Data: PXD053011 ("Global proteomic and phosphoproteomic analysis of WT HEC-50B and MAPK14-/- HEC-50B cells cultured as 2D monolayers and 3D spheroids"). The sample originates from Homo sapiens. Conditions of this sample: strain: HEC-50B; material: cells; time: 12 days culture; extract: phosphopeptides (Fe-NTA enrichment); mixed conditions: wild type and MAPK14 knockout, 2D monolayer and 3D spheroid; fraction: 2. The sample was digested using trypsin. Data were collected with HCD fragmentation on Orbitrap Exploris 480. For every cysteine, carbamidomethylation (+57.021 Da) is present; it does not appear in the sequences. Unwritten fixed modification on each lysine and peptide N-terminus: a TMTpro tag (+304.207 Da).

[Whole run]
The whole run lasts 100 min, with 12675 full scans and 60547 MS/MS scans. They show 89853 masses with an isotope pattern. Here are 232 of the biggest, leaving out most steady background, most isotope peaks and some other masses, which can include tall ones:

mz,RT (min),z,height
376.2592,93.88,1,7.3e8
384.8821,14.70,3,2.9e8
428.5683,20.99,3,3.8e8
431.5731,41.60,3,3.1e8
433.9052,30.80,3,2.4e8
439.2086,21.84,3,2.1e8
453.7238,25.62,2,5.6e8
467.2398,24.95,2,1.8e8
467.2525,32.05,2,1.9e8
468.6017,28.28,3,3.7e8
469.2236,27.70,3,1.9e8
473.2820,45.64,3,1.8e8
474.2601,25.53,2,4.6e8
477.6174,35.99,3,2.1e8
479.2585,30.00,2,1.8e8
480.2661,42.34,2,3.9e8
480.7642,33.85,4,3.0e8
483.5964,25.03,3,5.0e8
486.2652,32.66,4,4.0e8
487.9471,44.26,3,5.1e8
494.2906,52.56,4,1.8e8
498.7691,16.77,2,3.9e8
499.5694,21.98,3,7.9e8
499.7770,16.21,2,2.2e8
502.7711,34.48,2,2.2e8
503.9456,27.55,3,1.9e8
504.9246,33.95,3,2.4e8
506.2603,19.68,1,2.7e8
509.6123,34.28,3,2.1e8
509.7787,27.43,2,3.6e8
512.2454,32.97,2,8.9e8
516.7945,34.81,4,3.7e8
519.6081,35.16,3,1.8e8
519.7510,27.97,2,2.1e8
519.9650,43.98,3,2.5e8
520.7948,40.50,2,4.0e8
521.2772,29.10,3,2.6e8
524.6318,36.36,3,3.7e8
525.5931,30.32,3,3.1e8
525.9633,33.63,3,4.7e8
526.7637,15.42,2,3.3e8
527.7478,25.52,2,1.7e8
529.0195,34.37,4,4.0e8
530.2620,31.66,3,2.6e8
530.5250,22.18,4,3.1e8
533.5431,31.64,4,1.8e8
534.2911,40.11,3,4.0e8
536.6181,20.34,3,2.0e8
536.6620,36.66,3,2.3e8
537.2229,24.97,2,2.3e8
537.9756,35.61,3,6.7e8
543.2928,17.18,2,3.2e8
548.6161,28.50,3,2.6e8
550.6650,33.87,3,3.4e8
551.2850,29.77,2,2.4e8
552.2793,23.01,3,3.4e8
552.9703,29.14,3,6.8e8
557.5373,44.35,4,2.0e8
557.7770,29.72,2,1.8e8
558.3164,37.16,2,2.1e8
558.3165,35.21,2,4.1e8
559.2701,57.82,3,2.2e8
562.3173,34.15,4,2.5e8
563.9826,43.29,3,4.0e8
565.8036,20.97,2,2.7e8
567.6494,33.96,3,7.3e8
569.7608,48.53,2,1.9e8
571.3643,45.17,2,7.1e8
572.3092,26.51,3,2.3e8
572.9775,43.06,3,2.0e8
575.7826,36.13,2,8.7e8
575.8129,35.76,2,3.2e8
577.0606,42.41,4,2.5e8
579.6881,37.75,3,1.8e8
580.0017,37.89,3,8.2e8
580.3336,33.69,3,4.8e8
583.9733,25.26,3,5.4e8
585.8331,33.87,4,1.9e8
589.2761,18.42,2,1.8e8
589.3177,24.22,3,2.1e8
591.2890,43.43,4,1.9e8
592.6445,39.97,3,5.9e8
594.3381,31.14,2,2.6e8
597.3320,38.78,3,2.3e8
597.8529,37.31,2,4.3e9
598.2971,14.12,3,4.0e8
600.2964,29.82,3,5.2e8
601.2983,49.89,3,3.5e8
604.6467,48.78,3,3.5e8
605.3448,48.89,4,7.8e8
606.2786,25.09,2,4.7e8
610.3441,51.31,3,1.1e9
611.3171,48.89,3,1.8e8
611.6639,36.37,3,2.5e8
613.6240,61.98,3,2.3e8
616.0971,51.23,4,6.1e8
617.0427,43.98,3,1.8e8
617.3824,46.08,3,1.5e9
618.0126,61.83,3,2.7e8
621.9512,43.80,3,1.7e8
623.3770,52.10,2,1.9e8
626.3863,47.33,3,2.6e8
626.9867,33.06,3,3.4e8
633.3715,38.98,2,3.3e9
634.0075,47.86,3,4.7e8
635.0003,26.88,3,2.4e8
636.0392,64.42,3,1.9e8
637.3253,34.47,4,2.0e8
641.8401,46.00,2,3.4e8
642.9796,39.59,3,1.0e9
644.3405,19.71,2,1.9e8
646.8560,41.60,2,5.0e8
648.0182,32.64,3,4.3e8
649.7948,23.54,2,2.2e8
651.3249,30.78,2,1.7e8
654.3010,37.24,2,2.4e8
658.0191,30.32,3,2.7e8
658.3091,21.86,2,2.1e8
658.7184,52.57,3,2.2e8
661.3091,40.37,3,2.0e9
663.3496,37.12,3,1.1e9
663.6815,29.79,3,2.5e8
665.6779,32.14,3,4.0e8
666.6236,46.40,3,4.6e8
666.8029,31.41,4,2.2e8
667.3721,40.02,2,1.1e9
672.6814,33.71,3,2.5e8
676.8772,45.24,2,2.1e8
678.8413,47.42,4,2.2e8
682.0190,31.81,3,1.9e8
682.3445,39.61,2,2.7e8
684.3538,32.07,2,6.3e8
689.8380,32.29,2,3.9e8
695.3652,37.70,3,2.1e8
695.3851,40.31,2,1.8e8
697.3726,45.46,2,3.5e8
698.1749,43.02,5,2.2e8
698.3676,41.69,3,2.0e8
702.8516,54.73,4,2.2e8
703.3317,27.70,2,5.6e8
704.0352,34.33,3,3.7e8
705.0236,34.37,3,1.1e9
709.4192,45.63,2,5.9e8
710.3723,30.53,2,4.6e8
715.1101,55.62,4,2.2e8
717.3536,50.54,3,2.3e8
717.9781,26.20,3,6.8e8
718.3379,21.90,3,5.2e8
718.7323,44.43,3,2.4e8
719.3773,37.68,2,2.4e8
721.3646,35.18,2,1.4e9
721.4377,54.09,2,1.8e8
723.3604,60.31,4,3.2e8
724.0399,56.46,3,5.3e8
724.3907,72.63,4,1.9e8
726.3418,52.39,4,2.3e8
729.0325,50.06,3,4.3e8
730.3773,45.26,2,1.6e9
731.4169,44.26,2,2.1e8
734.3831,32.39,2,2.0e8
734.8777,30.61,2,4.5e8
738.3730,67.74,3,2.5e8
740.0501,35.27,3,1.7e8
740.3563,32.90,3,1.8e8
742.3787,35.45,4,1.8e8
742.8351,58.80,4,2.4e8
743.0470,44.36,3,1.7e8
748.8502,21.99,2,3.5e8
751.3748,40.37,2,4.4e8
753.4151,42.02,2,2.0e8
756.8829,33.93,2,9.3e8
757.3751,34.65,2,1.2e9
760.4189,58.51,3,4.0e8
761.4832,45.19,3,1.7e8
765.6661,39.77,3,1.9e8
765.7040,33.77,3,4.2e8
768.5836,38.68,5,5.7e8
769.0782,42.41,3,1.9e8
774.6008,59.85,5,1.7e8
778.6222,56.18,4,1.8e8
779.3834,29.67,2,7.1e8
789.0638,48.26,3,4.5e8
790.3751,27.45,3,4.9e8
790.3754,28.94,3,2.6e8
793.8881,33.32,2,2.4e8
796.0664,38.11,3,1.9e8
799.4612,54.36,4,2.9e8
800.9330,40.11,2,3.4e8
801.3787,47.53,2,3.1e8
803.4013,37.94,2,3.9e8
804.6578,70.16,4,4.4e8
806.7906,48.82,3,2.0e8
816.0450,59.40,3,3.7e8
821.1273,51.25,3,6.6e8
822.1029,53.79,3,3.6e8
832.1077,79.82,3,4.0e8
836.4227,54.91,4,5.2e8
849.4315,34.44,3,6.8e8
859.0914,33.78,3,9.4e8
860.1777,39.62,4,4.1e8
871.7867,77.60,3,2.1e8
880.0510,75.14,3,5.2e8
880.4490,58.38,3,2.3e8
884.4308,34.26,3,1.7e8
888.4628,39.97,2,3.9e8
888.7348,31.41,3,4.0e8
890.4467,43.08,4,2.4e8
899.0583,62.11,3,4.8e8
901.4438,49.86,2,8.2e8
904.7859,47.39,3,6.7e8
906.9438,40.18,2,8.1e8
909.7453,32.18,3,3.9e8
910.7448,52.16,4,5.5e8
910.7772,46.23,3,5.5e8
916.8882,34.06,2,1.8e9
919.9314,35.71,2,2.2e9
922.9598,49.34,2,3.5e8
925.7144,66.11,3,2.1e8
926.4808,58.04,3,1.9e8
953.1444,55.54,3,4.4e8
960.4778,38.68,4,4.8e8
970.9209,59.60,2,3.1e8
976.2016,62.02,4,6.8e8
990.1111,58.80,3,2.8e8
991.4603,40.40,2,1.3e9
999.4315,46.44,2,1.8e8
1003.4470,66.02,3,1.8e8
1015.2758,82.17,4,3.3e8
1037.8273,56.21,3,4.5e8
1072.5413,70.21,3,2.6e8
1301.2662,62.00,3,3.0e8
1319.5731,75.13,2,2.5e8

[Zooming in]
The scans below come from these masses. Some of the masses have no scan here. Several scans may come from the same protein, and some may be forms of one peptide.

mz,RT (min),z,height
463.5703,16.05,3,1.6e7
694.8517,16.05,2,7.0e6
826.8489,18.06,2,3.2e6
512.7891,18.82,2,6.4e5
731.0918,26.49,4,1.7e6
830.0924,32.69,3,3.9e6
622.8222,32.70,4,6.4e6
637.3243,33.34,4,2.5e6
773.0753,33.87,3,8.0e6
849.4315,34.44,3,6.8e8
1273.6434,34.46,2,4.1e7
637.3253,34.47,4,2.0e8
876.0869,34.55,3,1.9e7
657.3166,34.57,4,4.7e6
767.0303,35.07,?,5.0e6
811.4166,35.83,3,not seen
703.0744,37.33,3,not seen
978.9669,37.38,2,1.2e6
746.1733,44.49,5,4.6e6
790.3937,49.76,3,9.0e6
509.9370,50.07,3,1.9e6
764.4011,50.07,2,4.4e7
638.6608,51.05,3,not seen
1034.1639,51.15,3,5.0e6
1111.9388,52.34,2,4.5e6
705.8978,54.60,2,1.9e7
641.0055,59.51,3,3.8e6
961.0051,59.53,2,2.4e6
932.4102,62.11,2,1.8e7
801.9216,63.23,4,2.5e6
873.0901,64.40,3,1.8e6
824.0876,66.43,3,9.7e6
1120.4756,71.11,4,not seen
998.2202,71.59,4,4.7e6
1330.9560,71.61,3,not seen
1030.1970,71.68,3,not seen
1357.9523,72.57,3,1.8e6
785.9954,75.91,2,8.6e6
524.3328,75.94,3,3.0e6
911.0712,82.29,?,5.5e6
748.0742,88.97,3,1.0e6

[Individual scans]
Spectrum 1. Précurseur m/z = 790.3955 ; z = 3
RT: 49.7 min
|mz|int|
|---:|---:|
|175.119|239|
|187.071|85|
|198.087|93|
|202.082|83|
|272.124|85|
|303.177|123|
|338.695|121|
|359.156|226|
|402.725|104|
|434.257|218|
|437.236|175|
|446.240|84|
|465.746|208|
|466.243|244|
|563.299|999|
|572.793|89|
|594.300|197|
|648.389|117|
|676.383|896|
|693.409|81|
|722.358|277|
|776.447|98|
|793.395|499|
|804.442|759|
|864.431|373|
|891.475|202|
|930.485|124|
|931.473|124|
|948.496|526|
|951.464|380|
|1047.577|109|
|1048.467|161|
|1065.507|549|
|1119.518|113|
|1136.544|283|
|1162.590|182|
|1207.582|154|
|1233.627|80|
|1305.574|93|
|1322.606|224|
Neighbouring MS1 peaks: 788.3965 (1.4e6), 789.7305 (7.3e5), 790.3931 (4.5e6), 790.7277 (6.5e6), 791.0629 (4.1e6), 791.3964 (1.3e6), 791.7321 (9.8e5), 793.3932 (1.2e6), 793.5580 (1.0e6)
Peptide call: EELQSGVDAANSAAQQYQR
P(correct): 0.99
From: Ras GTPase-activating-like protein IQGAP1 (IQGAP1, P46940)
Fragment ions: 175.119 y1; 187.071 int DA; 202.082 int NS; 272.124 int GVD; 303.177 y2; 359.156 int SGVD; 434.257 b1; 466.243 y3; 563.299 b2; 594.300 y4; 648.389 a3; 676.383 b3; 722.358 y5; 776.447 a4; 793.395 y6; 804.442 b4; 864.431 y7; 891.475 b5; 930.485 b6-H2O; 931.473 b6-NH3; 948.496 b6; 951.464 y8; 1065.507 y9; 1119.518 y10-NH3; 1136.544 y10; 1162.590 b8; 1207.582 y11; 1233.627 b9; 1305.574 y12-NH3; 1322.606 y12

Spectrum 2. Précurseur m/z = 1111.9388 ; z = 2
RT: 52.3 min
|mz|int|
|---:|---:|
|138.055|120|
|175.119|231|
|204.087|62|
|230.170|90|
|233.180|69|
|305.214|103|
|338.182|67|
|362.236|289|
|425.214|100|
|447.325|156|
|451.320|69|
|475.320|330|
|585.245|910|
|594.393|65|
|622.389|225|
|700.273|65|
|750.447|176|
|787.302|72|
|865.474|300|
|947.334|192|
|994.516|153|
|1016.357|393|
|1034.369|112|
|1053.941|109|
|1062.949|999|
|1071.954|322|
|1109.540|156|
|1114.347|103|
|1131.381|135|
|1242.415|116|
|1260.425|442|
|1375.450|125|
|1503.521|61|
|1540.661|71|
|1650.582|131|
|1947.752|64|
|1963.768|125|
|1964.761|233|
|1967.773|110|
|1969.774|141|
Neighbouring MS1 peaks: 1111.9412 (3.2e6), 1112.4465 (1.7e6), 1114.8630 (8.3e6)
Peptide call: GLFQDEDS(ph)CSDCSYR
P(correct): 0.98
From: SHC SH2 domain-binding protein 1 (SHCBP1, Q8NEM2)
Fragment ions: 175.119 y1; 305.214 intact tag; 338.182 y2; 362.236 b1; 425.214 y3; 447.325 a2; 475.320 b2; 585.245 y4; 594.393 a3; 622.389 b3; 700.273 y5; 750.447 b4; 787.302 y6; 865.474 b5; 947.334 y7; 994.516 b6; 1016.357 y8-H3PO4; 1062.949 precursor-H3PO4++; 1109.540 b7; 1131.381 y9-H3PO4; 1260.425 y10-H3PO4; 1375.450 y11-H3PO4; 1503.521 y12-H3PO4; 1540.661 b11-H3PO4; 1650.582 y13-H3PO4

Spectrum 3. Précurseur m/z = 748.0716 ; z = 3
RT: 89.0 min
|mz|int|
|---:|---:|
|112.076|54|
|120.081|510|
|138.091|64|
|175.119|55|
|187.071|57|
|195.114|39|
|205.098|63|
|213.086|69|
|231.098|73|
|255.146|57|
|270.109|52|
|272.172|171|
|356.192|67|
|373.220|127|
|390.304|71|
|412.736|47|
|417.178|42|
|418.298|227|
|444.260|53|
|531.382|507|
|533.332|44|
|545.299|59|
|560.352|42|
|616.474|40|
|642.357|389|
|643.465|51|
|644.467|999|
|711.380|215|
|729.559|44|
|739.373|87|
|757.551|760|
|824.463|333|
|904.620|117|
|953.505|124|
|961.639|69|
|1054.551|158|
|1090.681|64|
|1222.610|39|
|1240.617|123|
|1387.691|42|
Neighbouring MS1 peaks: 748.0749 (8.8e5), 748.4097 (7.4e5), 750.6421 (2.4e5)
Peptide call: ILLLFGETELS(ph)PTATPR
P(correct): 0.99
From: NFATC2-interacting protein (NFATC2IP, Q8NCF5)
Fragment ions: 120.081 imm F; 175.119 y1; 187.071 int GE; 205.098 int FG; 213.086 int ET-H2O; 231.098 int ET; 255.146 y2-NH3; 272.172 y2; 356.192 y3-NH3; 373.220 y3; 390.304 a1; 412.736 y8-H3PO4++; 418.298 b1; 444.260 y4; 531.382 b2; 545.299 y5; 616.474 a3; 642.357 y6; 644.467 b3; 711.380 y7-H3PO4; 729.559 a4; 757.551 b4; 824.463 y8-H3PO4; 904.620 b5; 953.505 y9-H3PO4; 961.639 b6; 1054.551 y10-H3PO4; 1090.681 b7; 1240.617 y12-H3PO4; 1387.691 y13-H3PO4

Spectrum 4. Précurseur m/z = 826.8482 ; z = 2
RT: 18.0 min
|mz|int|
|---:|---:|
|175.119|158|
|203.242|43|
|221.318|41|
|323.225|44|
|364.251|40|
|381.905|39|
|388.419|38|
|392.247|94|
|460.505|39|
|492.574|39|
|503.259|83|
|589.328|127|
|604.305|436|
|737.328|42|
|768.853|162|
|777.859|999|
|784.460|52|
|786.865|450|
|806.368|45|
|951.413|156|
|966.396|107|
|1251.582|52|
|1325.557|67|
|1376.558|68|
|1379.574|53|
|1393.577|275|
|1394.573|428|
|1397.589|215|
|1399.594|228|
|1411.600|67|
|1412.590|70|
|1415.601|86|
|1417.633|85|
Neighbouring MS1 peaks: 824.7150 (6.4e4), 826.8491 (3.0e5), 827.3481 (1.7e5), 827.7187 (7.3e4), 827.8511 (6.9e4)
Peptide call: SQS(ph)CSDTAQER
P(correct): 0.98
From: E3 ubiquitin-protein ligase RNF169 (RNF169, Q8NCN4)
Fragment ions: 175.119 y1; 364.251 a1; 392.247 b1; 503.259 y4; 589.328 b3-H3PO4; 604.305 y5; 777.859 precursor-H3PO4++; 806.368 y7; 951.413 b6-H3PO4; 966.396 y8

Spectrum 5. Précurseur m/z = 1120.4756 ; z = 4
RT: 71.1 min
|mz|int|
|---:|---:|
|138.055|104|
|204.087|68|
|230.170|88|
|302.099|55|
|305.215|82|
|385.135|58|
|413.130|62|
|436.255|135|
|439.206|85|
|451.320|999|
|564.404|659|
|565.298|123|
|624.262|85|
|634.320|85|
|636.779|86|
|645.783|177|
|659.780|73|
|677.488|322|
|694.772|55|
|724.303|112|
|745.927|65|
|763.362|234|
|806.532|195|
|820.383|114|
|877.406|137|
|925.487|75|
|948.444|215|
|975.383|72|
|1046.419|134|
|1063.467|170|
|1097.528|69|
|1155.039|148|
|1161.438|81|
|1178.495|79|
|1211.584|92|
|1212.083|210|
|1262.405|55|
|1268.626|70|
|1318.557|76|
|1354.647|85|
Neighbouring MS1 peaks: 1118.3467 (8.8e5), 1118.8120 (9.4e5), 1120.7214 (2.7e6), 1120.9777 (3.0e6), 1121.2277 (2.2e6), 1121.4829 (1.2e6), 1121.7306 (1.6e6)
Peptide call: MES(ph)EGGADDS(ph)AEEGDLLDDDDNEDRGDDQLELIK
P(correct): 0.99
From: Heterogeneous nuclear ribonucleoproteins C1/C2 (HNRNPC, P07910)
Fragment ions: 302.099 int ADD; 305.215 intact tag; 436.255 b1; 451.320 y1; 564.404 y2; 565.298 b2; 634.320 b3-H3PO4; 677.488 y3; 745.927 y10++; 763.362 b4-H3PO4; 806.532 y4; 820.383 b5-H3PO4; 877.406 b6-H3PO4; 948.444 b7-H3PO4; 975.383 b6; 1046.419 b7; 1063.467 b8-H3PO4; 1097.528 y16++; 1155.039 y17++; 1161.438 b8; 1178.495 b9-H3PO4; 1211.584 y18++; 1212.083 y18++ M+1

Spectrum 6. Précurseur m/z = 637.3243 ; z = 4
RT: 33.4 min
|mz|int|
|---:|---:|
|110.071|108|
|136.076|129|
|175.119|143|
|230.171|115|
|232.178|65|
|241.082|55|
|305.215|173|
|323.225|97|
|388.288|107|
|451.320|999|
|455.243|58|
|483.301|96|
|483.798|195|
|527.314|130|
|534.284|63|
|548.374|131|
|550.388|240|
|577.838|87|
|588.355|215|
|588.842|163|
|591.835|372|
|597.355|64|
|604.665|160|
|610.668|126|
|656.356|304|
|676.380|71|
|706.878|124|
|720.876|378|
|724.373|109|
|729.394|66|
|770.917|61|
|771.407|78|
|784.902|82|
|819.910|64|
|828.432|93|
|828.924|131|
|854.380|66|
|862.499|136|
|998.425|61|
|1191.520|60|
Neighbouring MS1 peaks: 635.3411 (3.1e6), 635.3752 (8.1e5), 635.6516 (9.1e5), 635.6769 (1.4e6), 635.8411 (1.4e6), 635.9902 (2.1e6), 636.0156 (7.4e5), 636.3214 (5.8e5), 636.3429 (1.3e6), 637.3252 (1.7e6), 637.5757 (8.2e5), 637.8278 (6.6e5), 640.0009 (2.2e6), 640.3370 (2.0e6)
Peptide call: NDKSEEEQSSS(ph)SVK
P(correct): 0.30
Other contenders: NDKSEEEQSSSS(ph)VK, 0.30; NDKSEEEQSS(ph)SSVK, 0.20; NDKSEEEQS(ph)SSSVK, 0.15
The fragments leave the site open.
From: Heterogeneous nuclear ribonucleoproteins C1/C2 (HNRNPC, P07910)
Fragment ions, taking the likeliest candidate: 305.215 intact tag; 451.320 y1; 483.798 b3++; 527.314 b4++; 534.284 b2; 550.388 y2; 591.835 b5++; 656.356 b6++; 720.876 b7++; 784.902 b8++; 819.910 b9-NH3++

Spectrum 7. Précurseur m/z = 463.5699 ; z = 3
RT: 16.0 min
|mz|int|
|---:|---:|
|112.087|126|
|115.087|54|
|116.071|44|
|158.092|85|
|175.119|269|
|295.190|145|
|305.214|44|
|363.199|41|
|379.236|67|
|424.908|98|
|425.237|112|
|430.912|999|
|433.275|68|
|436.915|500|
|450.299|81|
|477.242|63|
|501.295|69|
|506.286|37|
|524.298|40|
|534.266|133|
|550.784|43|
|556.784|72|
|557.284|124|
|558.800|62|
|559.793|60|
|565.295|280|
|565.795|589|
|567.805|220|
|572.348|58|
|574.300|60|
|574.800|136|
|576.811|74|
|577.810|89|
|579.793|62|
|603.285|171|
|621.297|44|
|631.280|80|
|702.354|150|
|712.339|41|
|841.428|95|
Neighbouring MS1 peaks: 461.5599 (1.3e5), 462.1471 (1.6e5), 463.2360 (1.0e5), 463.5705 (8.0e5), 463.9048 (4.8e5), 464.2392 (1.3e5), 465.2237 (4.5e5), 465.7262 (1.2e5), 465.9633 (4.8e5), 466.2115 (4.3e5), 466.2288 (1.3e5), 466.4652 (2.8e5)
Peptide call: QRVS(ph)GNTSR
P(correct): 0.99
From: Heterogeneous nuclear ribonucleoproteins C1/C2 (HNRNPC, P07910)
Fragment ions: 112.087 imm R-NH3; 158.092 y1-NH3; 175.119 y1; 295.190 b2++; 305.214 intact tag; 363.199 y3; 379.236 b4-H3PO4++; 430.912 precursor-H3PO4+++; 433.275 b1; 477.242 y4; 534.266 y5; 572.348 b2-NH3; 603.285 y6-H3PO4; 702.354 y7-H3PO4

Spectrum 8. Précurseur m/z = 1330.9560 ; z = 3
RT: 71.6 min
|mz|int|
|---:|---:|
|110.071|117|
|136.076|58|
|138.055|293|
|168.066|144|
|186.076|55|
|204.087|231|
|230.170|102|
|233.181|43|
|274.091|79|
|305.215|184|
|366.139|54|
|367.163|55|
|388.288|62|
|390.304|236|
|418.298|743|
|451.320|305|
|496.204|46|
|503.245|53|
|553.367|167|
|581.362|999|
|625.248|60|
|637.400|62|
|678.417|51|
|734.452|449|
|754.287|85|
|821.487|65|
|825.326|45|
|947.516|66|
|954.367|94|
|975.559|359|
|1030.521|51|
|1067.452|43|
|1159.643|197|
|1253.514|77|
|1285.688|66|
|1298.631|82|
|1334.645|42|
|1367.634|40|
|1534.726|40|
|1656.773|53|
Peptide call: LYPPGDEEEAELADSSGLYHEGS(ph)PSPGSPWK isolated at M+1
P(correct): 0.85
From: NFATC2-interacting protein (NFATC2IP, Q8NCF5)
Fragment ions: 110.071 imm H; 136.076 imm Y; 305.215 intact tag; 367.163 int PPGD; 390.304 a1; 418.298 b1; 451.320 y1; 496.204 int PPGDE; 553.367 a2; 581.362 b2; 625.248 int PPGDEE; 637.400 y2; 678.417 b3; 734.452 y3; 821.487 y4; 947.516 b6; 975.559 y6; 1159.643 y8; 1285.688 y10-H3PO4; 1334.645 b9; 1534.726 b11

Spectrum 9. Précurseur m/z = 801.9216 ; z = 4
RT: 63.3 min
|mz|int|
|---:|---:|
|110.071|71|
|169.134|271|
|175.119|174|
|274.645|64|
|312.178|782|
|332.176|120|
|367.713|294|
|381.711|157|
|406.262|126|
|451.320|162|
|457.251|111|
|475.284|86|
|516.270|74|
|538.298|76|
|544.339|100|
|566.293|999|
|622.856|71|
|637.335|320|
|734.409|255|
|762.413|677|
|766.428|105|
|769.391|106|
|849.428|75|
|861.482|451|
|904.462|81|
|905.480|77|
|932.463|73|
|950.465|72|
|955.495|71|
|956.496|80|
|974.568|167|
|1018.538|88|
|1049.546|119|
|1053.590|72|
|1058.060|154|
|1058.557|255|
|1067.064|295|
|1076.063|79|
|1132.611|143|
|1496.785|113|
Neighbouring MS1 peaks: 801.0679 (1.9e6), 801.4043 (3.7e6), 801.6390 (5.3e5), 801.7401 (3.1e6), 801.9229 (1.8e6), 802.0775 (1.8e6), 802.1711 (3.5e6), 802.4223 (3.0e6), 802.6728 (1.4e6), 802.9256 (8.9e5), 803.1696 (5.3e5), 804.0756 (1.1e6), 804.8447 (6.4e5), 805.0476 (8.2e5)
Peptide call: TCPVVLPPETRPLNGLGPPST(ph)PLDHR
P(correct): 0.70
Other contenders: TCPVVLPPETRPLNGLGPPS(ph)TPLDHR, 0.25
The fragments leave the site open.
From: Semaphorin-4B (SEMA4B, Q9NPR2)
Fragment ions, taking the likeliest candidate: 110.071 imm H; 175.119 y1; 312.178 y2; 406.262 b1; 538.298 a2; 566.293 b2; 762.413 b4; 861.482 b5; 904.462 y8-H3PO4; 974.568 b6; 1018.538 y19-H3PO4++; 1053.590 b17++; 1067.064 y20-H3PO4++

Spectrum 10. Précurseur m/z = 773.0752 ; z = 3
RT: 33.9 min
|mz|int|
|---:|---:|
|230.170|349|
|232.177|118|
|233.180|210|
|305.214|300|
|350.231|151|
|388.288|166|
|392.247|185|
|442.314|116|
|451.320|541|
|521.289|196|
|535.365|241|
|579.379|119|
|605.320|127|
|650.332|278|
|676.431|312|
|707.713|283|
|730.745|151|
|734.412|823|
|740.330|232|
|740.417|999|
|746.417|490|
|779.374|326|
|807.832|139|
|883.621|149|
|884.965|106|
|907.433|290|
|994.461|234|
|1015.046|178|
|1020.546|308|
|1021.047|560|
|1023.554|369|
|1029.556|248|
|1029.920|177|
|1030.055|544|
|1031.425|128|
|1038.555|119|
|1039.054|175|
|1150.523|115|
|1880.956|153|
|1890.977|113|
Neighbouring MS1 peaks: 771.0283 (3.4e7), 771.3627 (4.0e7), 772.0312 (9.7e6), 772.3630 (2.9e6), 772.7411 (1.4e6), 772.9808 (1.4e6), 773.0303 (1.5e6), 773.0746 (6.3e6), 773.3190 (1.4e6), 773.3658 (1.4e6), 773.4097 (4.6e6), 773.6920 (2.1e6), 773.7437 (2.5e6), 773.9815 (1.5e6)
Peptide call: SEEEQSSS(ph)SVKK
P(correct): 0.60
Other contenders: SEEEQSS(ph)SSVKK, 0.30; SEEEQSSSS(ph)VKK, 0.05
The fragments leave the site open.
From: Heterogeneous nuclear ribonucleoproteins C1/C2 (HNRNPC, P07910)
Fragment ions, taking the likeliest candidate: 305.214 intact tag; 392.247 b1; 442.314 y2++; 451.320 y1; 521.289 b2; 535.365 y4++; 650.332 b3; 740.417 precursor-H3PO4+++; 779.374 b4; 883.621 y2; 884.965 b11-H3PO4++; 907.433 b5; 994.461 b6; 1150.523 b8-H3PO4

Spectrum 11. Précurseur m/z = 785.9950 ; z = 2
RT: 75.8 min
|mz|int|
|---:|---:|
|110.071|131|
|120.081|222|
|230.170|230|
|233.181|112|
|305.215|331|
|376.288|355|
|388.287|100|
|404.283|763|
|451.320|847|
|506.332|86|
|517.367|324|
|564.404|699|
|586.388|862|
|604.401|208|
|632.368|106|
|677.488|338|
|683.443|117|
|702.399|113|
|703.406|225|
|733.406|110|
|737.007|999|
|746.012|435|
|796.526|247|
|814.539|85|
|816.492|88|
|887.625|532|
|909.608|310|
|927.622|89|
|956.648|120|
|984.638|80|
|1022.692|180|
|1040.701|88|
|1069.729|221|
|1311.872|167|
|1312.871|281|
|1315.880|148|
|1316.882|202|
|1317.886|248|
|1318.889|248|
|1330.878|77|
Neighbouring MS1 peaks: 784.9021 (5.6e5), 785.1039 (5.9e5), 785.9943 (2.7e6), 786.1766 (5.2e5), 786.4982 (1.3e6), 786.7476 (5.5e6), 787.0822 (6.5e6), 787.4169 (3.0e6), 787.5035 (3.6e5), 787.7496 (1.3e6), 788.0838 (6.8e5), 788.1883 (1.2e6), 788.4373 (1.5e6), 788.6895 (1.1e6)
Peptide call: VLS(ph)PLIIK
P(correct): 0.99
From: E3 ubiquitin-protein ligase RNF169 (RNF169, Q8NCN4)
Fragment ions: 305.215 intact tag; 376.288 a1; 404.283 b1; 451.320 y1; 517.367 b2; 564.404 y2; 586.388 b3-H3PO4; 677.488 y3; 683.443 b4-H3PO4; 737.007 precursor-H3PO4++; 796.526 b5-H3PO4; 887.625 y5; 909.608 b6-H3PO4; 956.648 y6-H3PO4; 1022.692 b7-H3PO4; 1069.729 y7-H3PO4

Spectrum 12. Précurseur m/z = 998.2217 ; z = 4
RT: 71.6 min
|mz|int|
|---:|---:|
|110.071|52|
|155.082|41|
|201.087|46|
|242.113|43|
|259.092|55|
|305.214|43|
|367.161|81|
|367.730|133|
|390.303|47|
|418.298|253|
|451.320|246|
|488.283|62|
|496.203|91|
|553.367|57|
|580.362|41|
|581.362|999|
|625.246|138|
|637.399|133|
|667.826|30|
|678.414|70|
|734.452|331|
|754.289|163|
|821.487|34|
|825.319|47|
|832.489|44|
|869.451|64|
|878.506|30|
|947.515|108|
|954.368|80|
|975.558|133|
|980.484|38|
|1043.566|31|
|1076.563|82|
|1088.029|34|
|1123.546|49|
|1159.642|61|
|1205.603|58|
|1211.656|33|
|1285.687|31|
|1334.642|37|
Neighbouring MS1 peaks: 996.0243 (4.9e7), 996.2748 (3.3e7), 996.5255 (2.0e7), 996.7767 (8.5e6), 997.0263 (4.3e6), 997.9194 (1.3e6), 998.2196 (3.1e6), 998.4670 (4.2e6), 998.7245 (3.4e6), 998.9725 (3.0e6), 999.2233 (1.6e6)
Peptide call: LYPPGDEEEAELADSSGLYHEGS(ph)PSPGSPWK
P(correct): 0.80
Other contenders: LYPPGDEEEAELADS(ph)SGLYHEGSPSPGSPWK, 0.05; LYPPGDEEEAELADSS(ph)GLYHEGSPSPGSPWK, 0.05
The fragments leave the site open.
From: NFATC2-interacting protein (NFATC2IP, Q8NCF5)
Fragment ions, taking the likeliest candidate: 110.071 imm H; 155.082 int PG; 201.087 int EA; 242.113 int SPG; 259.092 int EE; 305.214 intact tag; 367.161 int PPGD; 367.730 y3++; 390.303 a1; 418.298 b1; 451.320 y1; 488.283 y6++; 496.203 int PPGDE; 553.367 a2; 581.362 b2; 625.246 int PPGDEE; 637.399 y2; 678.414 b3; 734.452 y3; 821.487 y4; 832.489 b5; 878.506 y5; 947.515 b6; 975.558 y6; 1076.563 b7; 1159.642 y8; 1205.603 b8; 1285.687 y10-H3PO4; 1334.642 b9

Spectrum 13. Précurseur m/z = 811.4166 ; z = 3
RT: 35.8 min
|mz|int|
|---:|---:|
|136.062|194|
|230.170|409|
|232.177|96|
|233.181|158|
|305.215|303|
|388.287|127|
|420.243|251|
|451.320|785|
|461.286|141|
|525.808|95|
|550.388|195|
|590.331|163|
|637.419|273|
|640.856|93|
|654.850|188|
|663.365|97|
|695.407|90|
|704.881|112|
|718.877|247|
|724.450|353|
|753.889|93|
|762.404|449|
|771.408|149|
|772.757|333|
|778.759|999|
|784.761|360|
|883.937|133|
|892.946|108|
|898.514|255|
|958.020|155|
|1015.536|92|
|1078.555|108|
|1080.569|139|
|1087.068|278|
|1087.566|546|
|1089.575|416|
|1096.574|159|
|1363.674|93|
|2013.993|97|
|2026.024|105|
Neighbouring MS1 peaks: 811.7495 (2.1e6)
Peptide call: DKS(ph)EEEQSSSSVK
P(correct): 0.99
From: Heterogeneous nuclear ribonucleoproteins C1/C2 (HNRNPC, P07910)
Fragment ions: 305.215 intact tag; 420.243 b1; 451.320 y1; 461.286 b3-H3PO4++; 525.808 b4-H3PO4++; 550.388 y2; 590.331 b5-H3PO4++; 637.419 y3; 654.850 b6-H3PO4++; 718.877 b7-H3PO4++; 724.450 y4; 778.759 precursor-H3PO4+++; 892.946 b11-H3PO4++; 898.514 y6; 958.020 y12-H3PO4++

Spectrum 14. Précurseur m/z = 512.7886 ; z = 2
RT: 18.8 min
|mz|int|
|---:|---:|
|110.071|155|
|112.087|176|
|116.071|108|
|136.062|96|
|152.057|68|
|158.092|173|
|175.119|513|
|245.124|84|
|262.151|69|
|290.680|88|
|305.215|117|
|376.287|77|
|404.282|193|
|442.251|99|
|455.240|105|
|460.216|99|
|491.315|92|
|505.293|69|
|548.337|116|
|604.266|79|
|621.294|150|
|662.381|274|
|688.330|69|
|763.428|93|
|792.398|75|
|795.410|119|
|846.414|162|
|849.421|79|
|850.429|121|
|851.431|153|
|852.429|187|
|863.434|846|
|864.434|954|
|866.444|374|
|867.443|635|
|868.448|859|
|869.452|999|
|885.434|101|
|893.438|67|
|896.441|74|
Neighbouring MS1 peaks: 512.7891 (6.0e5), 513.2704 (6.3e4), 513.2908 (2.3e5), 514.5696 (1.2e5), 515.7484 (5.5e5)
Peptide call: VSGNTSR
P(correct): 0.99
From: Heterogeneous nuclear ribonucleoproteins C1/C2 (HNRNPC, P07910)
Fragment ions: 112.087 imm R-NH3; 158.092 y1-NH3; 175.119 y1; 245.124 y2-NH3; 262.151 y2; 305.215 intact tag; 376.287 a1; 404.282 b1; 460.216 y4-NH3; 491.315 b2; 548.337 b3; 604.266 y6-NH3; 621.294 y6; 662.381 b4; 763.428 b5

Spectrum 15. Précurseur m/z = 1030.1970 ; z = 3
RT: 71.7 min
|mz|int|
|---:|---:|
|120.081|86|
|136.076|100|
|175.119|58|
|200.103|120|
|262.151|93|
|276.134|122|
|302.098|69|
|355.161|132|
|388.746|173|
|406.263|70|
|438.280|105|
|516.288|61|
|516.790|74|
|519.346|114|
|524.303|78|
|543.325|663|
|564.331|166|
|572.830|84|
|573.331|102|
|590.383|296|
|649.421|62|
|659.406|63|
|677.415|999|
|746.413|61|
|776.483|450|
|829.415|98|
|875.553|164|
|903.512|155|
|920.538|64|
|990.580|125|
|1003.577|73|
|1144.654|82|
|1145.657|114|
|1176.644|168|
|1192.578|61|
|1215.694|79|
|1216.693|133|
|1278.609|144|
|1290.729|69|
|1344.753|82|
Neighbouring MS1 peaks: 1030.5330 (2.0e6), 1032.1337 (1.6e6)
Peptide call: STALVVDGELYTGTVSSFQGNDPAISR
P(correct): 0.90
From: Semaphorin-4B (SEMA4B, Q9NPR2)
Fragment ions: 120.081 imm F; 136.076 imm Y; 175.119 y1; 262.151 y2; 276.134 int FQ; 302.098 int DGE; 543.325 y5; 564.331 b3; 649.421 a4; 659.406 b4-H2O; 677.415 b4; 776.483 b5; 829.415 y8; 875.553 b6; 990.580 b7; 1176.644 b9; 1278.609 y12

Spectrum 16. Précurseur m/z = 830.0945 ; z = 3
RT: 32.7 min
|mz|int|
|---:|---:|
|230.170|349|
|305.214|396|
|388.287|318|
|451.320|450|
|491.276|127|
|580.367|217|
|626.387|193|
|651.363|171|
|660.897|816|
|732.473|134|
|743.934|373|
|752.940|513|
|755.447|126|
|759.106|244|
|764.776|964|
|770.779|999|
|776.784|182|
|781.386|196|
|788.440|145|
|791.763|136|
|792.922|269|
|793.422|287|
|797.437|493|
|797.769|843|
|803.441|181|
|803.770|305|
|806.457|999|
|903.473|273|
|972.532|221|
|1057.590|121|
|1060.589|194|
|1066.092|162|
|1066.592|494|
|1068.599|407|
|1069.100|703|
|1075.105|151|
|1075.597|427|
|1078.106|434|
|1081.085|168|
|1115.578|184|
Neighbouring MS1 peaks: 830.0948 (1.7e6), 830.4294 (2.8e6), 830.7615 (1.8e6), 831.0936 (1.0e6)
Peptide call: GEATKRS(ph)PS(ph)PEEK
P(correct): 0.99
From: DnaJ homolog subfamily B member 2 (DNAJB2, P25686)
Fragment ions: 305.214 intact tag; 451.320 y1; 491.276 b2; 580.367 y2; 626.387 b6++; 660.897 b7-H3PO4++; 788.440 y4-H2O; 792.922 b9-H3PO4++; 793.422 b9-H3PO4++ M+1; 797.437 precursor-H3PO4+++; 797.769 precursor-H3PO4+++ M+1; 806.457 y4; 972.532 y6-H3PO4

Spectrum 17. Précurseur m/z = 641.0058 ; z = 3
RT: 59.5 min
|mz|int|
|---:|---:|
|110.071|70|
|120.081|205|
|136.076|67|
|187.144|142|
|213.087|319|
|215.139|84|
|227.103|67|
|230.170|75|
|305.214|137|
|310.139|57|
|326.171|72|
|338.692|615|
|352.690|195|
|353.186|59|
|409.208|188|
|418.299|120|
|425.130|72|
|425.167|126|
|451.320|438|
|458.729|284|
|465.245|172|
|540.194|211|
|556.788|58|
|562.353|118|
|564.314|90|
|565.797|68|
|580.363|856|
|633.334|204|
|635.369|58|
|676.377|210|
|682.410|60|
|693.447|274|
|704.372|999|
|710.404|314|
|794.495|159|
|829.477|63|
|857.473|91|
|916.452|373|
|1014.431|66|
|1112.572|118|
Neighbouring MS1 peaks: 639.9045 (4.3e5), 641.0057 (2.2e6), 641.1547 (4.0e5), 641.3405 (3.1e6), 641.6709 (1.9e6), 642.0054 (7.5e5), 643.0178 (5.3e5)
Peptide call: CVS(ph)APDLTIEK
P(correct): 0.99
From: E3 ubiquitin-protein ligase RNF169 (RNF169, Q8NCN4)
Fragment ions: 187.144 int LT-CO; 213.087 int PD; 215.139 int LT; 305.214 intact tag; 326.171 int PDL; 451.320 y1; 465.245 b1; 562.353 y2-H2O; 564.314 b2; 580.363 y2; 633.334 b3-H3PO4; 693.447 y3; 704.372 b4-H3PO4; 794.495 y4; 916.452 b6-H3PO4; 1014.431 b6

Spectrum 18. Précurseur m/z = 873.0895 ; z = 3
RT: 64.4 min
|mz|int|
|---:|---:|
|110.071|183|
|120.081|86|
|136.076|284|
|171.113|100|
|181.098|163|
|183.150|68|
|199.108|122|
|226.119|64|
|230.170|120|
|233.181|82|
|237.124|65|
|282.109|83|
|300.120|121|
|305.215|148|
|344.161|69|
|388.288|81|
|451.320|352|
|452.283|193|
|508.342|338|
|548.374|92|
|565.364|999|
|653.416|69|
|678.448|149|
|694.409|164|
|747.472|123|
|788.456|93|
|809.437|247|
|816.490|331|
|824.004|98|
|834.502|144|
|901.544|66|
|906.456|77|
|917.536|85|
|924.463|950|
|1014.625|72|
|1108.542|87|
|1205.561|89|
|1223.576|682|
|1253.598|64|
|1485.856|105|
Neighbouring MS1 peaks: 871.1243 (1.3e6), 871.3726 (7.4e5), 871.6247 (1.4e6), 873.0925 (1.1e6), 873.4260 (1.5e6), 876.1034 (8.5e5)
Peptide call: FLEDDPSDPTYTSS(ph)LGGK
P(correct): 0.85
Other contenders: FLEDDPSDPTYTS(ph)SLGGK, 0.10
The fragments leave the site open.
From: Ephrin type-B receptor 3 (EPHB3, P54753)
Fragment ions, taking the likeliest candidate: 120.081 imm F; 136.076 imm Y; 171.113 int LG; 181.098 int PT-H2O; 199.108 int PT; 282.109 int DPS-H2O; 300.120 int DPS; 305.215 intact tag; 451.320 y1; 452.283 b1; 508.342 y2; 565.364 b2; 678.448 y4; 694.409 b3; 747.472 y5-H3PO4; 809.437 b4; 834.502 y6-H3PO4; 906.456 b5-H2O; 924.463 b5; 1108.542 b7; 1205.561 b8-H2O; 1223.576 b8

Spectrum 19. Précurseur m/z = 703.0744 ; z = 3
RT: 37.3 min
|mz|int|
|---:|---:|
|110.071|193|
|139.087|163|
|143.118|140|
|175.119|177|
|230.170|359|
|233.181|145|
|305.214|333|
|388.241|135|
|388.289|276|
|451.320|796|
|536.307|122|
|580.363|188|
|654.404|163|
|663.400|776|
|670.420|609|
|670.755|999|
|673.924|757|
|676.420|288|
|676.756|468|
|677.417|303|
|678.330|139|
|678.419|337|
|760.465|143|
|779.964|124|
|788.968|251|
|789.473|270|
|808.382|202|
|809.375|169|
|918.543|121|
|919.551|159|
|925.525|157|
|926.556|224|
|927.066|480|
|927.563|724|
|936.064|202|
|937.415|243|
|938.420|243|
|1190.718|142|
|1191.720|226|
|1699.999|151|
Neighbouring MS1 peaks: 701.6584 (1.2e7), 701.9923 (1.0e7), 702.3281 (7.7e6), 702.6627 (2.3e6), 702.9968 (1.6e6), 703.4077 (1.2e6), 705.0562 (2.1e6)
Peptide call: AIRDAKT(ph)PDK
P(correct): 0.65
From: Ras GTPase-activating-like protein IQGAP1 (IQGAP1, P46940), if the peptide is right
Fragment ions: 305.214 intact tag; 451.320 y1; 663.400 y3; 670.420 precursor-H3PO4+++; 670.755 precursor-H3PO4+++ M+1; 673.924 b7-H3PO4++; 760.465 b4; 779.964 b9-H3PO4++

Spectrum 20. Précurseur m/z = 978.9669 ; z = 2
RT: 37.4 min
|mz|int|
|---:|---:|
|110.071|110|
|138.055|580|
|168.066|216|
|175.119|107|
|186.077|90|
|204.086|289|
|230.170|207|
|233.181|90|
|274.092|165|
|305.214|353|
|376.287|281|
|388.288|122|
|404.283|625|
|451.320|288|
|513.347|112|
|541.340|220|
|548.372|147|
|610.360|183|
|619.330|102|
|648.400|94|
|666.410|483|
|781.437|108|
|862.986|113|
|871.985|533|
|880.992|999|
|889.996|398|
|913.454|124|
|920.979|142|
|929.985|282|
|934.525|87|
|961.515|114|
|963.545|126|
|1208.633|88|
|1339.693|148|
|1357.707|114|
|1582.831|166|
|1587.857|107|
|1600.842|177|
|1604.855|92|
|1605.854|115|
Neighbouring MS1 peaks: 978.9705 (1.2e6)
Peptide call: VHS(ph)TSS(ph)LDSQK
P(correct): 0.65
Other contenders: VHSTS(ph)S(ph)LDSQK, 0.15; VHS(ph)TS(ph)SLDSQK, 0.10
The fragments leave the site open.
From: Spatacsin (SPG11, Q96JI7)
Fragment ions, taking the likeliest candidate: 110.071 imm H; 305.214 intact tag; 376.287 a1; 404.283 b1; 451.320 y1; 513.347 a2; 541.340 b2; 610.360 b3-H3PO4; 648.400 y3-H2O; 666.410 y3; 781.437 y4; 929.985 precursor-H3PO4++; 963.545 y6-H3PO4

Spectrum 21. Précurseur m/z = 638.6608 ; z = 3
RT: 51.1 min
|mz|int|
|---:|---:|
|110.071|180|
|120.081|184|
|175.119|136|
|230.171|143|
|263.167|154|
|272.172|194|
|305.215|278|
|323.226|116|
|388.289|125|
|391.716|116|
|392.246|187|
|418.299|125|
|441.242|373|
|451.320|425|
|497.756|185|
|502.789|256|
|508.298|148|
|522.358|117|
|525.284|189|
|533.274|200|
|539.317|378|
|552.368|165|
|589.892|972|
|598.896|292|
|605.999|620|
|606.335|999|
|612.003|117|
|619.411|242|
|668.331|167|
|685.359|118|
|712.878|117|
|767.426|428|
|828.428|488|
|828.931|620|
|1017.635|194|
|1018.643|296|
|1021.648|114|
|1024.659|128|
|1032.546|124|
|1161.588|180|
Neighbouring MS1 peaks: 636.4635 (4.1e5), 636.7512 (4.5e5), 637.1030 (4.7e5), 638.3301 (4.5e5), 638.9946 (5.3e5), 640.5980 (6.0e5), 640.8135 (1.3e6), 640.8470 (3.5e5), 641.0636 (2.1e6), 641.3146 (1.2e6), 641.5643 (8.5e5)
Peptide call: SFVEVS(ph)PVCPRPR
P(correct): 0.99
From: Semaphorin-4B (SEMA4B, Q9NPR2)
Fragment ions: 120.081 imm F; 175.119 y1; 263.167 y4++; 272.172 y2; 305.215 intact tag; 392.246 b1; 441.242 y7++; 508.298 y4-NH3; 525.284 y9-H3PO4++; 539.317 b2; 605.999 precursor-H3PO4+++; 606.335 precursor-H3PO4+++ M+1; 668.331 y5-NH3; 685.359 y5; 712.878 y12-H3PO4++; 767.426 b4

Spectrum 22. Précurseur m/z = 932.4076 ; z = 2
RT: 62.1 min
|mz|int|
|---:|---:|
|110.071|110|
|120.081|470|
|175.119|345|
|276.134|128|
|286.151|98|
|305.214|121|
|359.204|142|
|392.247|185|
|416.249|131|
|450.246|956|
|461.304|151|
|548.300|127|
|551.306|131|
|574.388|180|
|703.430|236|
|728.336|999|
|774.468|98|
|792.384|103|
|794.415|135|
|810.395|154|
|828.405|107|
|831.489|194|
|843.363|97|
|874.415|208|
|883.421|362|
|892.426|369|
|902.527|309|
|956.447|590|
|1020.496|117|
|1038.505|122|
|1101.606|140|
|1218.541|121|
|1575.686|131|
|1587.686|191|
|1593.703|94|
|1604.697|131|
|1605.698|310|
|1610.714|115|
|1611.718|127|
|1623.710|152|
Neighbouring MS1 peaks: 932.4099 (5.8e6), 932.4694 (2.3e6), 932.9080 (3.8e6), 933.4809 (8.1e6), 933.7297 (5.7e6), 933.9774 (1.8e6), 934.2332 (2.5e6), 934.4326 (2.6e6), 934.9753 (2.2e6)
Peptide call: SSS(ph)FDLDYDFQR
P(correct): 0.75
Other contenders: SS(ph)SFDLDYDFQR, 0.20
The fragments leave the site open.
From: Heterogeneous nuclear ribonucleoproteins C1/C2 (HNRNPC, P07910)
Fragment ions, taking the likeliest candidate: 120.081 imm F; 175.119 y1; 276.134 int FQ; 286.151 y2-NH3; 305.214 intact tag; 392.247 b1; 450.246 y3; 548.300 b3-H3PO4; 728.336 y5; 810.395 b5-H3PO4; 843.363 y6; 883.421 precursor-H3PO4++; 956.447 y7; 1038.505 b7-H3PO4; 1218.541 y9

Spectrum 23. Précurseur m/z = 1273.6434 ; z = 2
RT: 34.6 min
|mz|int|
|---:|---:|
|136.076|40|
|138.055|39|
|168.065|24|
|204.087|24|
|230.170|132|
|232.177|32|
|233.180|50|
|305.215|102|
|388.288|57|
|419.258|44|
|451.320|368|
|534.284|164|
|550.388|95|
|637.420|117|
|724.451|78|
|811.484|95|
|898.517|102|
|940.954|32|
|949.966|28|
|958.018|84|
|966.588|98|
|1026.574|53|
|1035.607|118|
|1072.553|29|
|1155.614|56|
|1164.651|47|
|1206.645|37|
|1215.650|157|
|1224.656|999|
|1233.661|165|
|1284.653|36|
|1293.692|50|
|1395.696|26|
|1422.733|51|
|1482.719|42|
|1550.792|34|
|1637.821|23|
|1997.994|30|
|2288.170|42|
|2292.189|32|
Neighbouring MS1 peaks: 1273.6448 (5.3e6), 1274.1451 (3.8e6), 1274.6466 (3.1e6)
Relative to scan 13, the neutral mass is about 114.04 Da heavier. Recurring here: that scan's y1, y2, y3, y4 and y6. Moved by the same mass: scan 13's b1 to 534.284 (b2 here).
Peptide call: NDKS(ph)EEEQSSSSVK
P(correct): 0.99
From: Heterogeneous nuclear ribonucleoproteins C1/C2 (HNRNPC, P07910)
Fragment ions: 305.215 intact tag; 419.258 b1; 451.320 y1; 534.284 b2; 550.388 y2; 637.420 y3; 724.451 y4; 811.484 y5; 898.517 y6; 949.966 b12-H3PO4++; 958.018 y12-H3PO4++; 966.588 b3; 1026.574 y7; 1035.607 b4-H3PO4; 1155.614 y8; 1164.651 b5-H3PO4; 1224.656 precursor-H3PO4++; 1284.653 y9; 1293.692 b6-H3PO4; 1395.696 y10-H2O; 1422.733 b7-H3PO4; 1482.719 y11-H3PO4; 1550.792 b8-H3PO4; 1637.821 b9-H3PO4; 1997.994 b13-H3PO4

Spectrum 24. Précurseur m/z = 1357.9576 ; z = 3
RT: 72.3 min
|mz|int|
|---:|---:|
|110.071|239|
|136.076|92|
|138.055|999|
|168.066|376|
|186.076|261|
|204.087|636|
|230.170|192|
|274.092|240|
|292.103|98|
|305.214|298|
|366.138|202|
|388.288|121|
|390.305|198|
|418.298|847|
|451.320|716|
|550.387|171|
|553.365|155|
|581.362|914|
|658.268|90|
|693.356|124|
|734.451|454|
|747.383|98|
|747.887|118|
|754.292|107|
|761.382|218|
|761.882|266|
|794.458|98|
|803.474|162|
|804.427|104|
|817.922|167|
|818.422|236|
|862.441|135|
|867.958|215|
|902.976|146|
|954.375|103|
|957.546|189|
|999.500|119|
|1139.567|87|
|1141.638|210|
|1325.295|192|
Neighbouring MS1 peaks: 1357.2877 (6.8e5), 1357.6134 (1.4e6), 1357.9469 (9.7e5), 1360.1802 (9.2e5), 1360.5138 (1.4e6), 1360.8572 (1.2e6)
Peptide call: LYPPGDEEEAELADSSGLYHEGS(ph)PSPGS(ph)PWK isolated at M+2
P(correct): 0.40
Other contenders: LYPPGDEEEAELADS(ph)SGLYHEGSPSPGS(ph)PWK isolated at M+2, 0.05; LYPPGDEEEAELADSS(ph)GLYHEGSPSPGS(ph)PWK isolated at M+2, 0.05
The fragments leave the site open.
From: NFATC2-interacting protein (NFATC2IP, Q8NCF5), if the peptide is right
Fragment ions, taking the likeliest candidate: 110.071 imm H; 136.076 imm Y; 305.214 intact tag; 390.305 a1; 418.298 b1; 451.320 y1; 553.365 a2; 581.362 b2; 734.451 y3; 803.474 y4-H3PO4; 957.546 y6-H3PO4; 1141.638 y8-H3PO4

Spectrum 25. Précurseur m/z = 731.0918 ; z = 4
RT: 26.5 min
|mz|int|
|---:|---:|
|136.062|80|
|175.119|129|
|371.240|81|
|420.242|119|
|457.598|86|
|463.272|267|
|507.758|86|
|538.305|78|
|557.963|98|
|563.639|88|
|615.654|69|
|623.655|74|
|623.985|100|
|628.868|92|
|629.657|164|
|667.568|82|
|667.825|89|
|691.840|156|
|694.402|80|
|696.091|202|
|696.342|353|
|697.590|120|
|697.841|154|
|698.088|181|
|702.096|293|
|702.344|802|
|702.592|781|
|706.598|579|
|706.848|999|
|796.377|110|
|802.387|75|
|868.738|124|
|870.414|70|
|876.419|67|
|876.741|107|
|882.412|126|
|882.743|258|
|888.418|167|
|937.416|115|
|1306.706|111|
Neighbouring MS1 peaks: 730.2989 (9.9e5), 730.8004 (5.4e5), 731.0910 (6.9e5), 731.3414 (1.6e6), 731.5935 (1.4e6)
Peptide call: DNSNSDS(ph)EGEDRRPAGPPREPVR
P(correct): 0.65
Other contenders: DNS(ph)NSDSEGEDRRPAGPPREPVR, 0.15; DNSNS(ph)DSEGEDRRPAGPPREPVR, 0.10
The fragments leave the site open.
From: NFATC2-interacting protein (NFATC2IP, Q8NCF5)
Fragment ions, taking the likeliest candidate: 175.119 y1; 371.240 y3; 420.242 b1; 463.272 y12+++; 538.305 y10++; 563.639 y15+++; 694.402 y12++; 706.598 precursor-H3PO4++++; 706.848 precursor-H3PO4++++ M+1; 937.416 b6

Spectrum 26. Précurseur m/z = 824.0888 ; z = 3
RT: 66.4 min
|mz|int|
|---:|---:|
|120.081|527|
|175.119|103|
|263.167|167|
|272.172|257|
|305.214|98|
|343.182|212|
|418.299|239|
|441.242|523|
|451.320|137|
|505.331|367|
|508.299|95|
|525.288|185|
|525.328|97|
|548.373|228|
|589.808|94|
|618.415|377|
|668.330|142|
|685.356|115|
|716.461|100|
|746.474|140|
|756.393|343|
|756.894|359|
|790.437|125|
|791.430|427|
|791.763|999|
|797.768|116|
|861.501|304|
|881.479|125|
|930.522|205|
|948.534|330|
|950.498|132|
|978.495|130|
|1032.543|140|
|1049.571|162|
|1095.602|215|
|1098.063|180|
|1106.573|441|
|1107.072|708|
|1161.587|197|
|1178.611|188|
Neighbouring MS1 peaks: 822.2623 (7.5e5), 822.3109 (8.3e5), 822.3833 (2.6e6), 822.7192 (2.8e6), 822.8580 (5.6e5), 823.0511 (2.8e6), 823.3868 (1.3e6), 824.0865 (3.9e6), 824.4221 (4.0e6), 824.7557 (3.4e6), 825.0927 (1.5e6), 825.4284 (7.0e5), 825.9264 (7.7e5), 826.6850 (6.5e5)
Against scan 21, the neutral mass is about 556.28 Da heavier. Shared peaks include that scan's y1, y2, y4++, y5 and y7++. Moved by the same mass: that scan's b1 to 948.534 (b6 here), b2 to 1095.602 (b7 here).
Peptide call: LSIQDSFVEVS(ph)PVCPRPR
P(correct): 0.99
From: Semaphorin-4B (SEMA4B, Q9NPR2)
Fragment ions: 120.081 imm F; 175.119 y1; 263.167 y4++; 272.172 y2; 305.214 intact tag; 343.182 y5++; 418.299 b1; 441.242 y7++; 505.331 b2; 508.299 y4-NH3; 525.288 y9-H3PO4++; 525.328 y4; 589.808 y10-H3PO4++; 618.415 b3; 668.330 y5-NH3; 685.356 y5; 746.474 b4; 756.393 y13-H3PO4++; 756.894 y13-H3PO4++ M+1; 791.430 precursor-H3PO4+++; 791.763 precursor-H3PO4+++ M+1; 861.501 b5; 881.479 y7; 930.522 b6-H2O; 948.534 b6; 950.498 y8-H3PO4; 1049.571 y9-H3PO4; 1095.602 b7; 1178.611 y10-H3PO4

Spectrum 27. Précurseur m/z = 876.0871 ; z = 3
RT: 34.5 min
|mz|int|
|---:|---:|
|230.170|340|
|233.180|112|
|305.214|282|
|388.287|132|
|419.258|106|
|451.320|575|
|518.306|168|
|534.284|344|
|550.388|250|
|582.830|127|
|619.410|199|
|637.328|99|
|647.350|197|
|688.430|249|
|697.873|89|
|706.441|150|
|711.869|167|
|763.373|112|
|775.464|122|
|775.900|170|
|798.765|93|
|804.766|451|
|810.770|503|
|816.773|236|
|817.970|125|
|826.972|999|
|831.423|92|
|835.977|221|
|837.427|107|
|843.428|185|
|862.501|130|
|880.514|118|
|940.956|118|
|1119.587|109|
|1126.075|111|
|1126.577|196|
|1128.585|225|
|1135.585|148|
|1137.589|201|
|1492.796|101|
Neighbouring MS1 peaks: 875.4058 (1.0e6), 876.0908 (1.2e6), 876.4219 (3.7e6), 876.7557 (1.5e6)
Against scan 23, the neutral mass is about 79.97 Da heavier. The peaks in common include scan 23's b1, b2, y1 and y2.
Peptide call: NDKS(ph)EEEQSSSS(ph)VK
P(correct): 0.90
Other contenders: NDKS(ph)EEEQSSS(ph)SVK, 0.05
The fragments leave the site open.
From: Heterogeneous nuclear ribonucleoproteins C1/C2 (HNRNPC, P07910)
Fragment ions, taking the likeliest candidate: 305.214 intact tag; 419.258 b1; 451.320 y1; 518.306 b4-H3PO4++; 534.284 b2; 550.388 y2; 582.830 b5-H3PO4++; 619.410 y3-H3PO4; 647.350 b6-H3PO4++; 706.441 y4-H3PO4; 711.869 b7-H3PO4++; 775.900 b8-H3PO4++; 843.428 precursor-H3PO4+++; 880.514 y6-H3PO4; 1137.589 y8-H3PO4

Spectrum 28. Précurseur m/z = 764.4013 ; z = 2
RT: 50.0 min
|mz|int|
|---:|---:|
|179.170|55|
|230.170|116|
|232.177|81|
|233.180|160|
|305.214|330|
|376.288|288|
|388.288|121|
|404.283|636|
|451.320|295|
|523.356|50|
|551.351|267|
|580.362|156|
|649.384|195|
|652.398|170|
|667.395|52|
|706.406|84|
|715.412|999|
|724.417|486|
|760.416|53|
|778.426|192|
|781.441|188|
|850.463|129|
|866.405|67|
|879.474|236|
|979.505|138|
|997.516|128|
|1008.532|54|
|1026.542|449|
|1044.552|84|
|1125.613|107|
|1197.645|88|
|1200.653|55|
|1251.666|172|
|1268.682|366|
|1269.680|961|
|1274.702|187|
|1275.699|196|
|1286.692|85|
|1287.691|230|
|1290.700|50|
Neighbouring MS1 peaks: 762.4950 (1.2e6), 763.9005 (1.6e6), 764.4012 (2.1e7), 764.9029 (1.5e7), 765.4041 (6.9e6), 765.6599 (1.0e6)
Peptide call: VFTES(ph)EK
P(correct): 0.99
From: Semaphorin-4B (SEMA4B, Q9NPR2)
Fragment ions: 305.214 intact tag; 376.288 a1; 404.283 b1; 451.320 y1; 523.356 a2; 551.351 b2; 580.362 y2; 649.384 y3-H3PO4; 652.398 b3; 715.412 precursor-H3PO4++; 778.426 y4-H3PO4; 781.441 b4; 850.463 b5-H3PO4; 879.474 y5-H3PO4; 979.505 b6-H3PO4; 1026.542 y6-H3PO4

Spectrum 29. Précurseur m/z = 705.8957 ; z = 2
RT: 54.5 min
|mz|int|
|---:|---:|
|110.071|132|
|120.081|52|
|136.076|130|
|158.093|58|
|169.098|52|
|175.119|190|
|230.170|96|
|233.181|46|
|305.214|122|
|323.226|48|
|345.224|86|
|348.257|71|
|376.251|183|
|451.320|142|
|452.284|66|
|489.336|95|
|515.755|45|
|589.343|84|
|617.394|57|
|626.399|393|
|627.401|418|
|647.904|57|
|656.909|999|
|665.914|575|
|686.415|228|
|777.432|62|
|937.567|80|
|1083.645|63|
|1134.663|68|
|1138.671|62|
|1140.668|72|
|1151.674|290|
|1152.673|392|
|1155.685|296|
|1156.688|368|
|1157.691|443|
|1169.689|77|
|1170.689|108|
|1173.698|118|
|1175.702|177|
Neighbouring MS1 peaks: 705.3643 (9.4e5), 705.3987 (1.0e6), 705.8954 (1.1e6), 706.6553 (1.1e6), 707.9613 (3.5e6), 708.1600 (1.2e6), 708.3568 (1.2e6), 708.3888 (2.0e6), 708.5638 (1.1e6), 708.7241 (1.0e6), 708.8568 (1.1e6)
Peptide call: ALQS(ph)PALGLR isolated at M+1
P(correct): 0.99
From: Ras GTPase-activating-like protein IQGAP1 (IQGAP1, P46940)
Fragment ions: 158.093 y1-NH3; 175.119 y1; 305.214 intact tag; 345.224 y3; 348.257 a1; 376.251 b1; 489.336 b2; 617.394 b3; 626.399 y6; 627.401 y6 M+1; 686.415 b4-H3PO4

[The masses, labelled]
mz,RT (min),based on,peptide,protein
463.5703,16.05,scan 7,QRVS(ph)GNTSR,HNRNPC
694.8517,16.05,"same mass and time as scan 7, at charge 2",QRVS(ph)GNTSR,HNRNPC
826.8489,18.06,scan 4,SQS(ph)CSDTAQER,RNF169
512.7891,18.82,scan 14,VSGNTSR,HNRNPC
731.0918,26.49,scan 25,DNSNSDS(ph)EGEDRRPAGPPREPVR (site uncertain),NFATC2IP
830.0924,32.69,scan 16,GEATKRS(ph)PS(ph)PEEK,DNAJB2
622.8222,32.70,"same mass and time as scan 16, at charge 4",GEATKRS(ph)PS(ph)PEEK,DNAJB2
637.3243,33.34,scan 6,NDKSEEEQSSS(ph)SVK (site uncertain),HNRNPC
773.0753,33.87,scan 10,SEEEQSSS(ph)SVKK (site uncertain),HNRNPC
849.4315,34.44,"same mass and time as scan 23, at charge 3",NDKS(ph)EEEQSSSSVK,HNRNPC
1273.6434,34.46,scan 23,NDKS(ph)EEEQSSSSVK,HNRNPC
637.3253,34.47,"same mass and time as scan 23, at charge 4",NDKS(ph)EEEQSSSSVK,HNRNPC
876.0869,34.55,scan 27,NDKS(ph)EEEQSSSS(ph)VK (site uncertain),HNRNPC
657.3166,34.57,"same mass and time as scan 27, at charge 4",NDKS(ph)EEEQSSSS(ph)VK (site uncertain),HNRNPC
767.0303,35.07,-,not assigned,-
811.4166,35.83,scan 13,DKS(ph)EEEQSSSSVK,HNRNPC
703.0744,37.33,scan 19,AIRDAKT(ph)PDK (uncertain),"IQGAP1, if the peptide is right"
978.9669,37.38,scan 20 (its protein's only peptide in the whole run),VHS(ph)TSS(ph)LDSQK (site uncertain),SPG11 (rests on one peptide)
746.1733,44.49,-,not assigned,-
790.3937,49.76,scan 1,EELQSGVDAANSAAQQYQR,IQGAP1
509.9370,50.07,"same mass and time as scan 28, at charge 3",VFTES(ph)EK,SEMA4B
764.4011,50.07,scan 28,VFTES(ph)EK,SEMA4B
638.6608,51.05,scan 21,SFVEVS(ph)PVCPRPR,SEMA4B
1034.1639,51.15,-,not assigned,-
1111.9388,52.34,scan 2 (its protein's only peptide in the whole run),GLFQDEDS(ph)CSDCSYR,SHCBP1 (rests on one peptide)
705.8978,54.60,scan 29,ALQS(ph)PALGLR isolated at M+1,IQGAP1
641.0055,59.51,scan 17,CVS(ph)APDLTIEK,RNF169
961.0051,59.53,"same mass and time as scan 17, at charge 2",CVS(ph)APDLTIEK,RNF169
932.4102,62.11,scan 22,SSS(ph)FDLDYDFQR (site uncertain),HNRNPC
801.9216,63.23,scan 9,TCPVVLPPETRPLNGLGPPST(ph)PLDHR (site uncertain),SEMA4B
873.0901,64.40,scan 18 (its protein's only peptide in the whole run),FLEDDPSDPTYTSS(ph)LGGK (site uncertain),EPHB3 (rests on one peptide)
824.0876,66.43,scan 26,LSIQDSFVEVS(ph)PVCPRPR,SEMA4B
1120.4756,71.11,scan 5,MES(ph)EGGADDS(ph)AEEGDLLDDDDNEDRGDDQLELIK,HNRNPC
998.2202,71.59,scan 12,LYPPGDEEEAELADSSGLYHEGS(ph)PSPGSPWK (site uncertain),NFATC2IP
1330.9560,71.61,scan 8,LYPPGDEEEAELADSSGLYHEGS(ph)PSPGSPWK isolated at M+1,NFATC2IP
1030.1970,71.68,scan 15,STALVVDGELYTGTVSSFQGNDPAISR,SEMA4B
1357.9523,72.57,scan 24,LYPPGDEEEAELADSSGLYHEGS(ph)PSPGS(ph)PWK isolated at M+2 (only a guess),"NFATC2IP, if the peptide is right"
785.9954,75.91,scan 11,VLS(ph)PLIIK,RNF169
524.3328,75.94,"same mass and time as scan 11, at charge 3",VLS(ph)PLIIK,RNF169
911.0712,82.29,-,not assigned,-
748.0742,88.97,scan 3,ILLLFGETELS(ph)PTATPR,NFATC2IP

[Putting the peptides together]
- Scans 1 and 29: 2 peptides of Ras GTPase-activating-like protein IQGAP1 (IQGAP1, P46940). These scans cover residues 327-336 and 369-387 of its 1657 residues. Scan 19 may belong here too.
- Scans 3, 8, 12 and 25: 3 peptides of NFATC2-interacting protein (NFATC2IP, Q8NCF5). These scans cover residues 86-108, 146-176 and 304-320 of its 419 residues. Scan 24 may belong here too.
- Scans 4, 11 and 17: 3 peptides of E3 ubiquitin-protein ligase RNF169 (RNF169, Q8NCN4). These scans cover residues 290-300, 337-347 and 401-408 of its 708 residues.
- Scans 5, 6, 7, 10, 13, 14, 22, 23 and 27: 7 peptides of Heterogeneous nuclear ribonucleoproteins C1/C2 (HNRNPC, P07910). These scans cover residues 119-130, 159-167, 230-244 and 251-284 of its 306 residues.
- Scans 9, 15, 21, 26 and 28: 5 peptides of Semaphorin-4B (SEMA4B, Q9NPR2). These scans cover residues 193-219, 760-785, 799-805 and 808-825 of its 837 residues.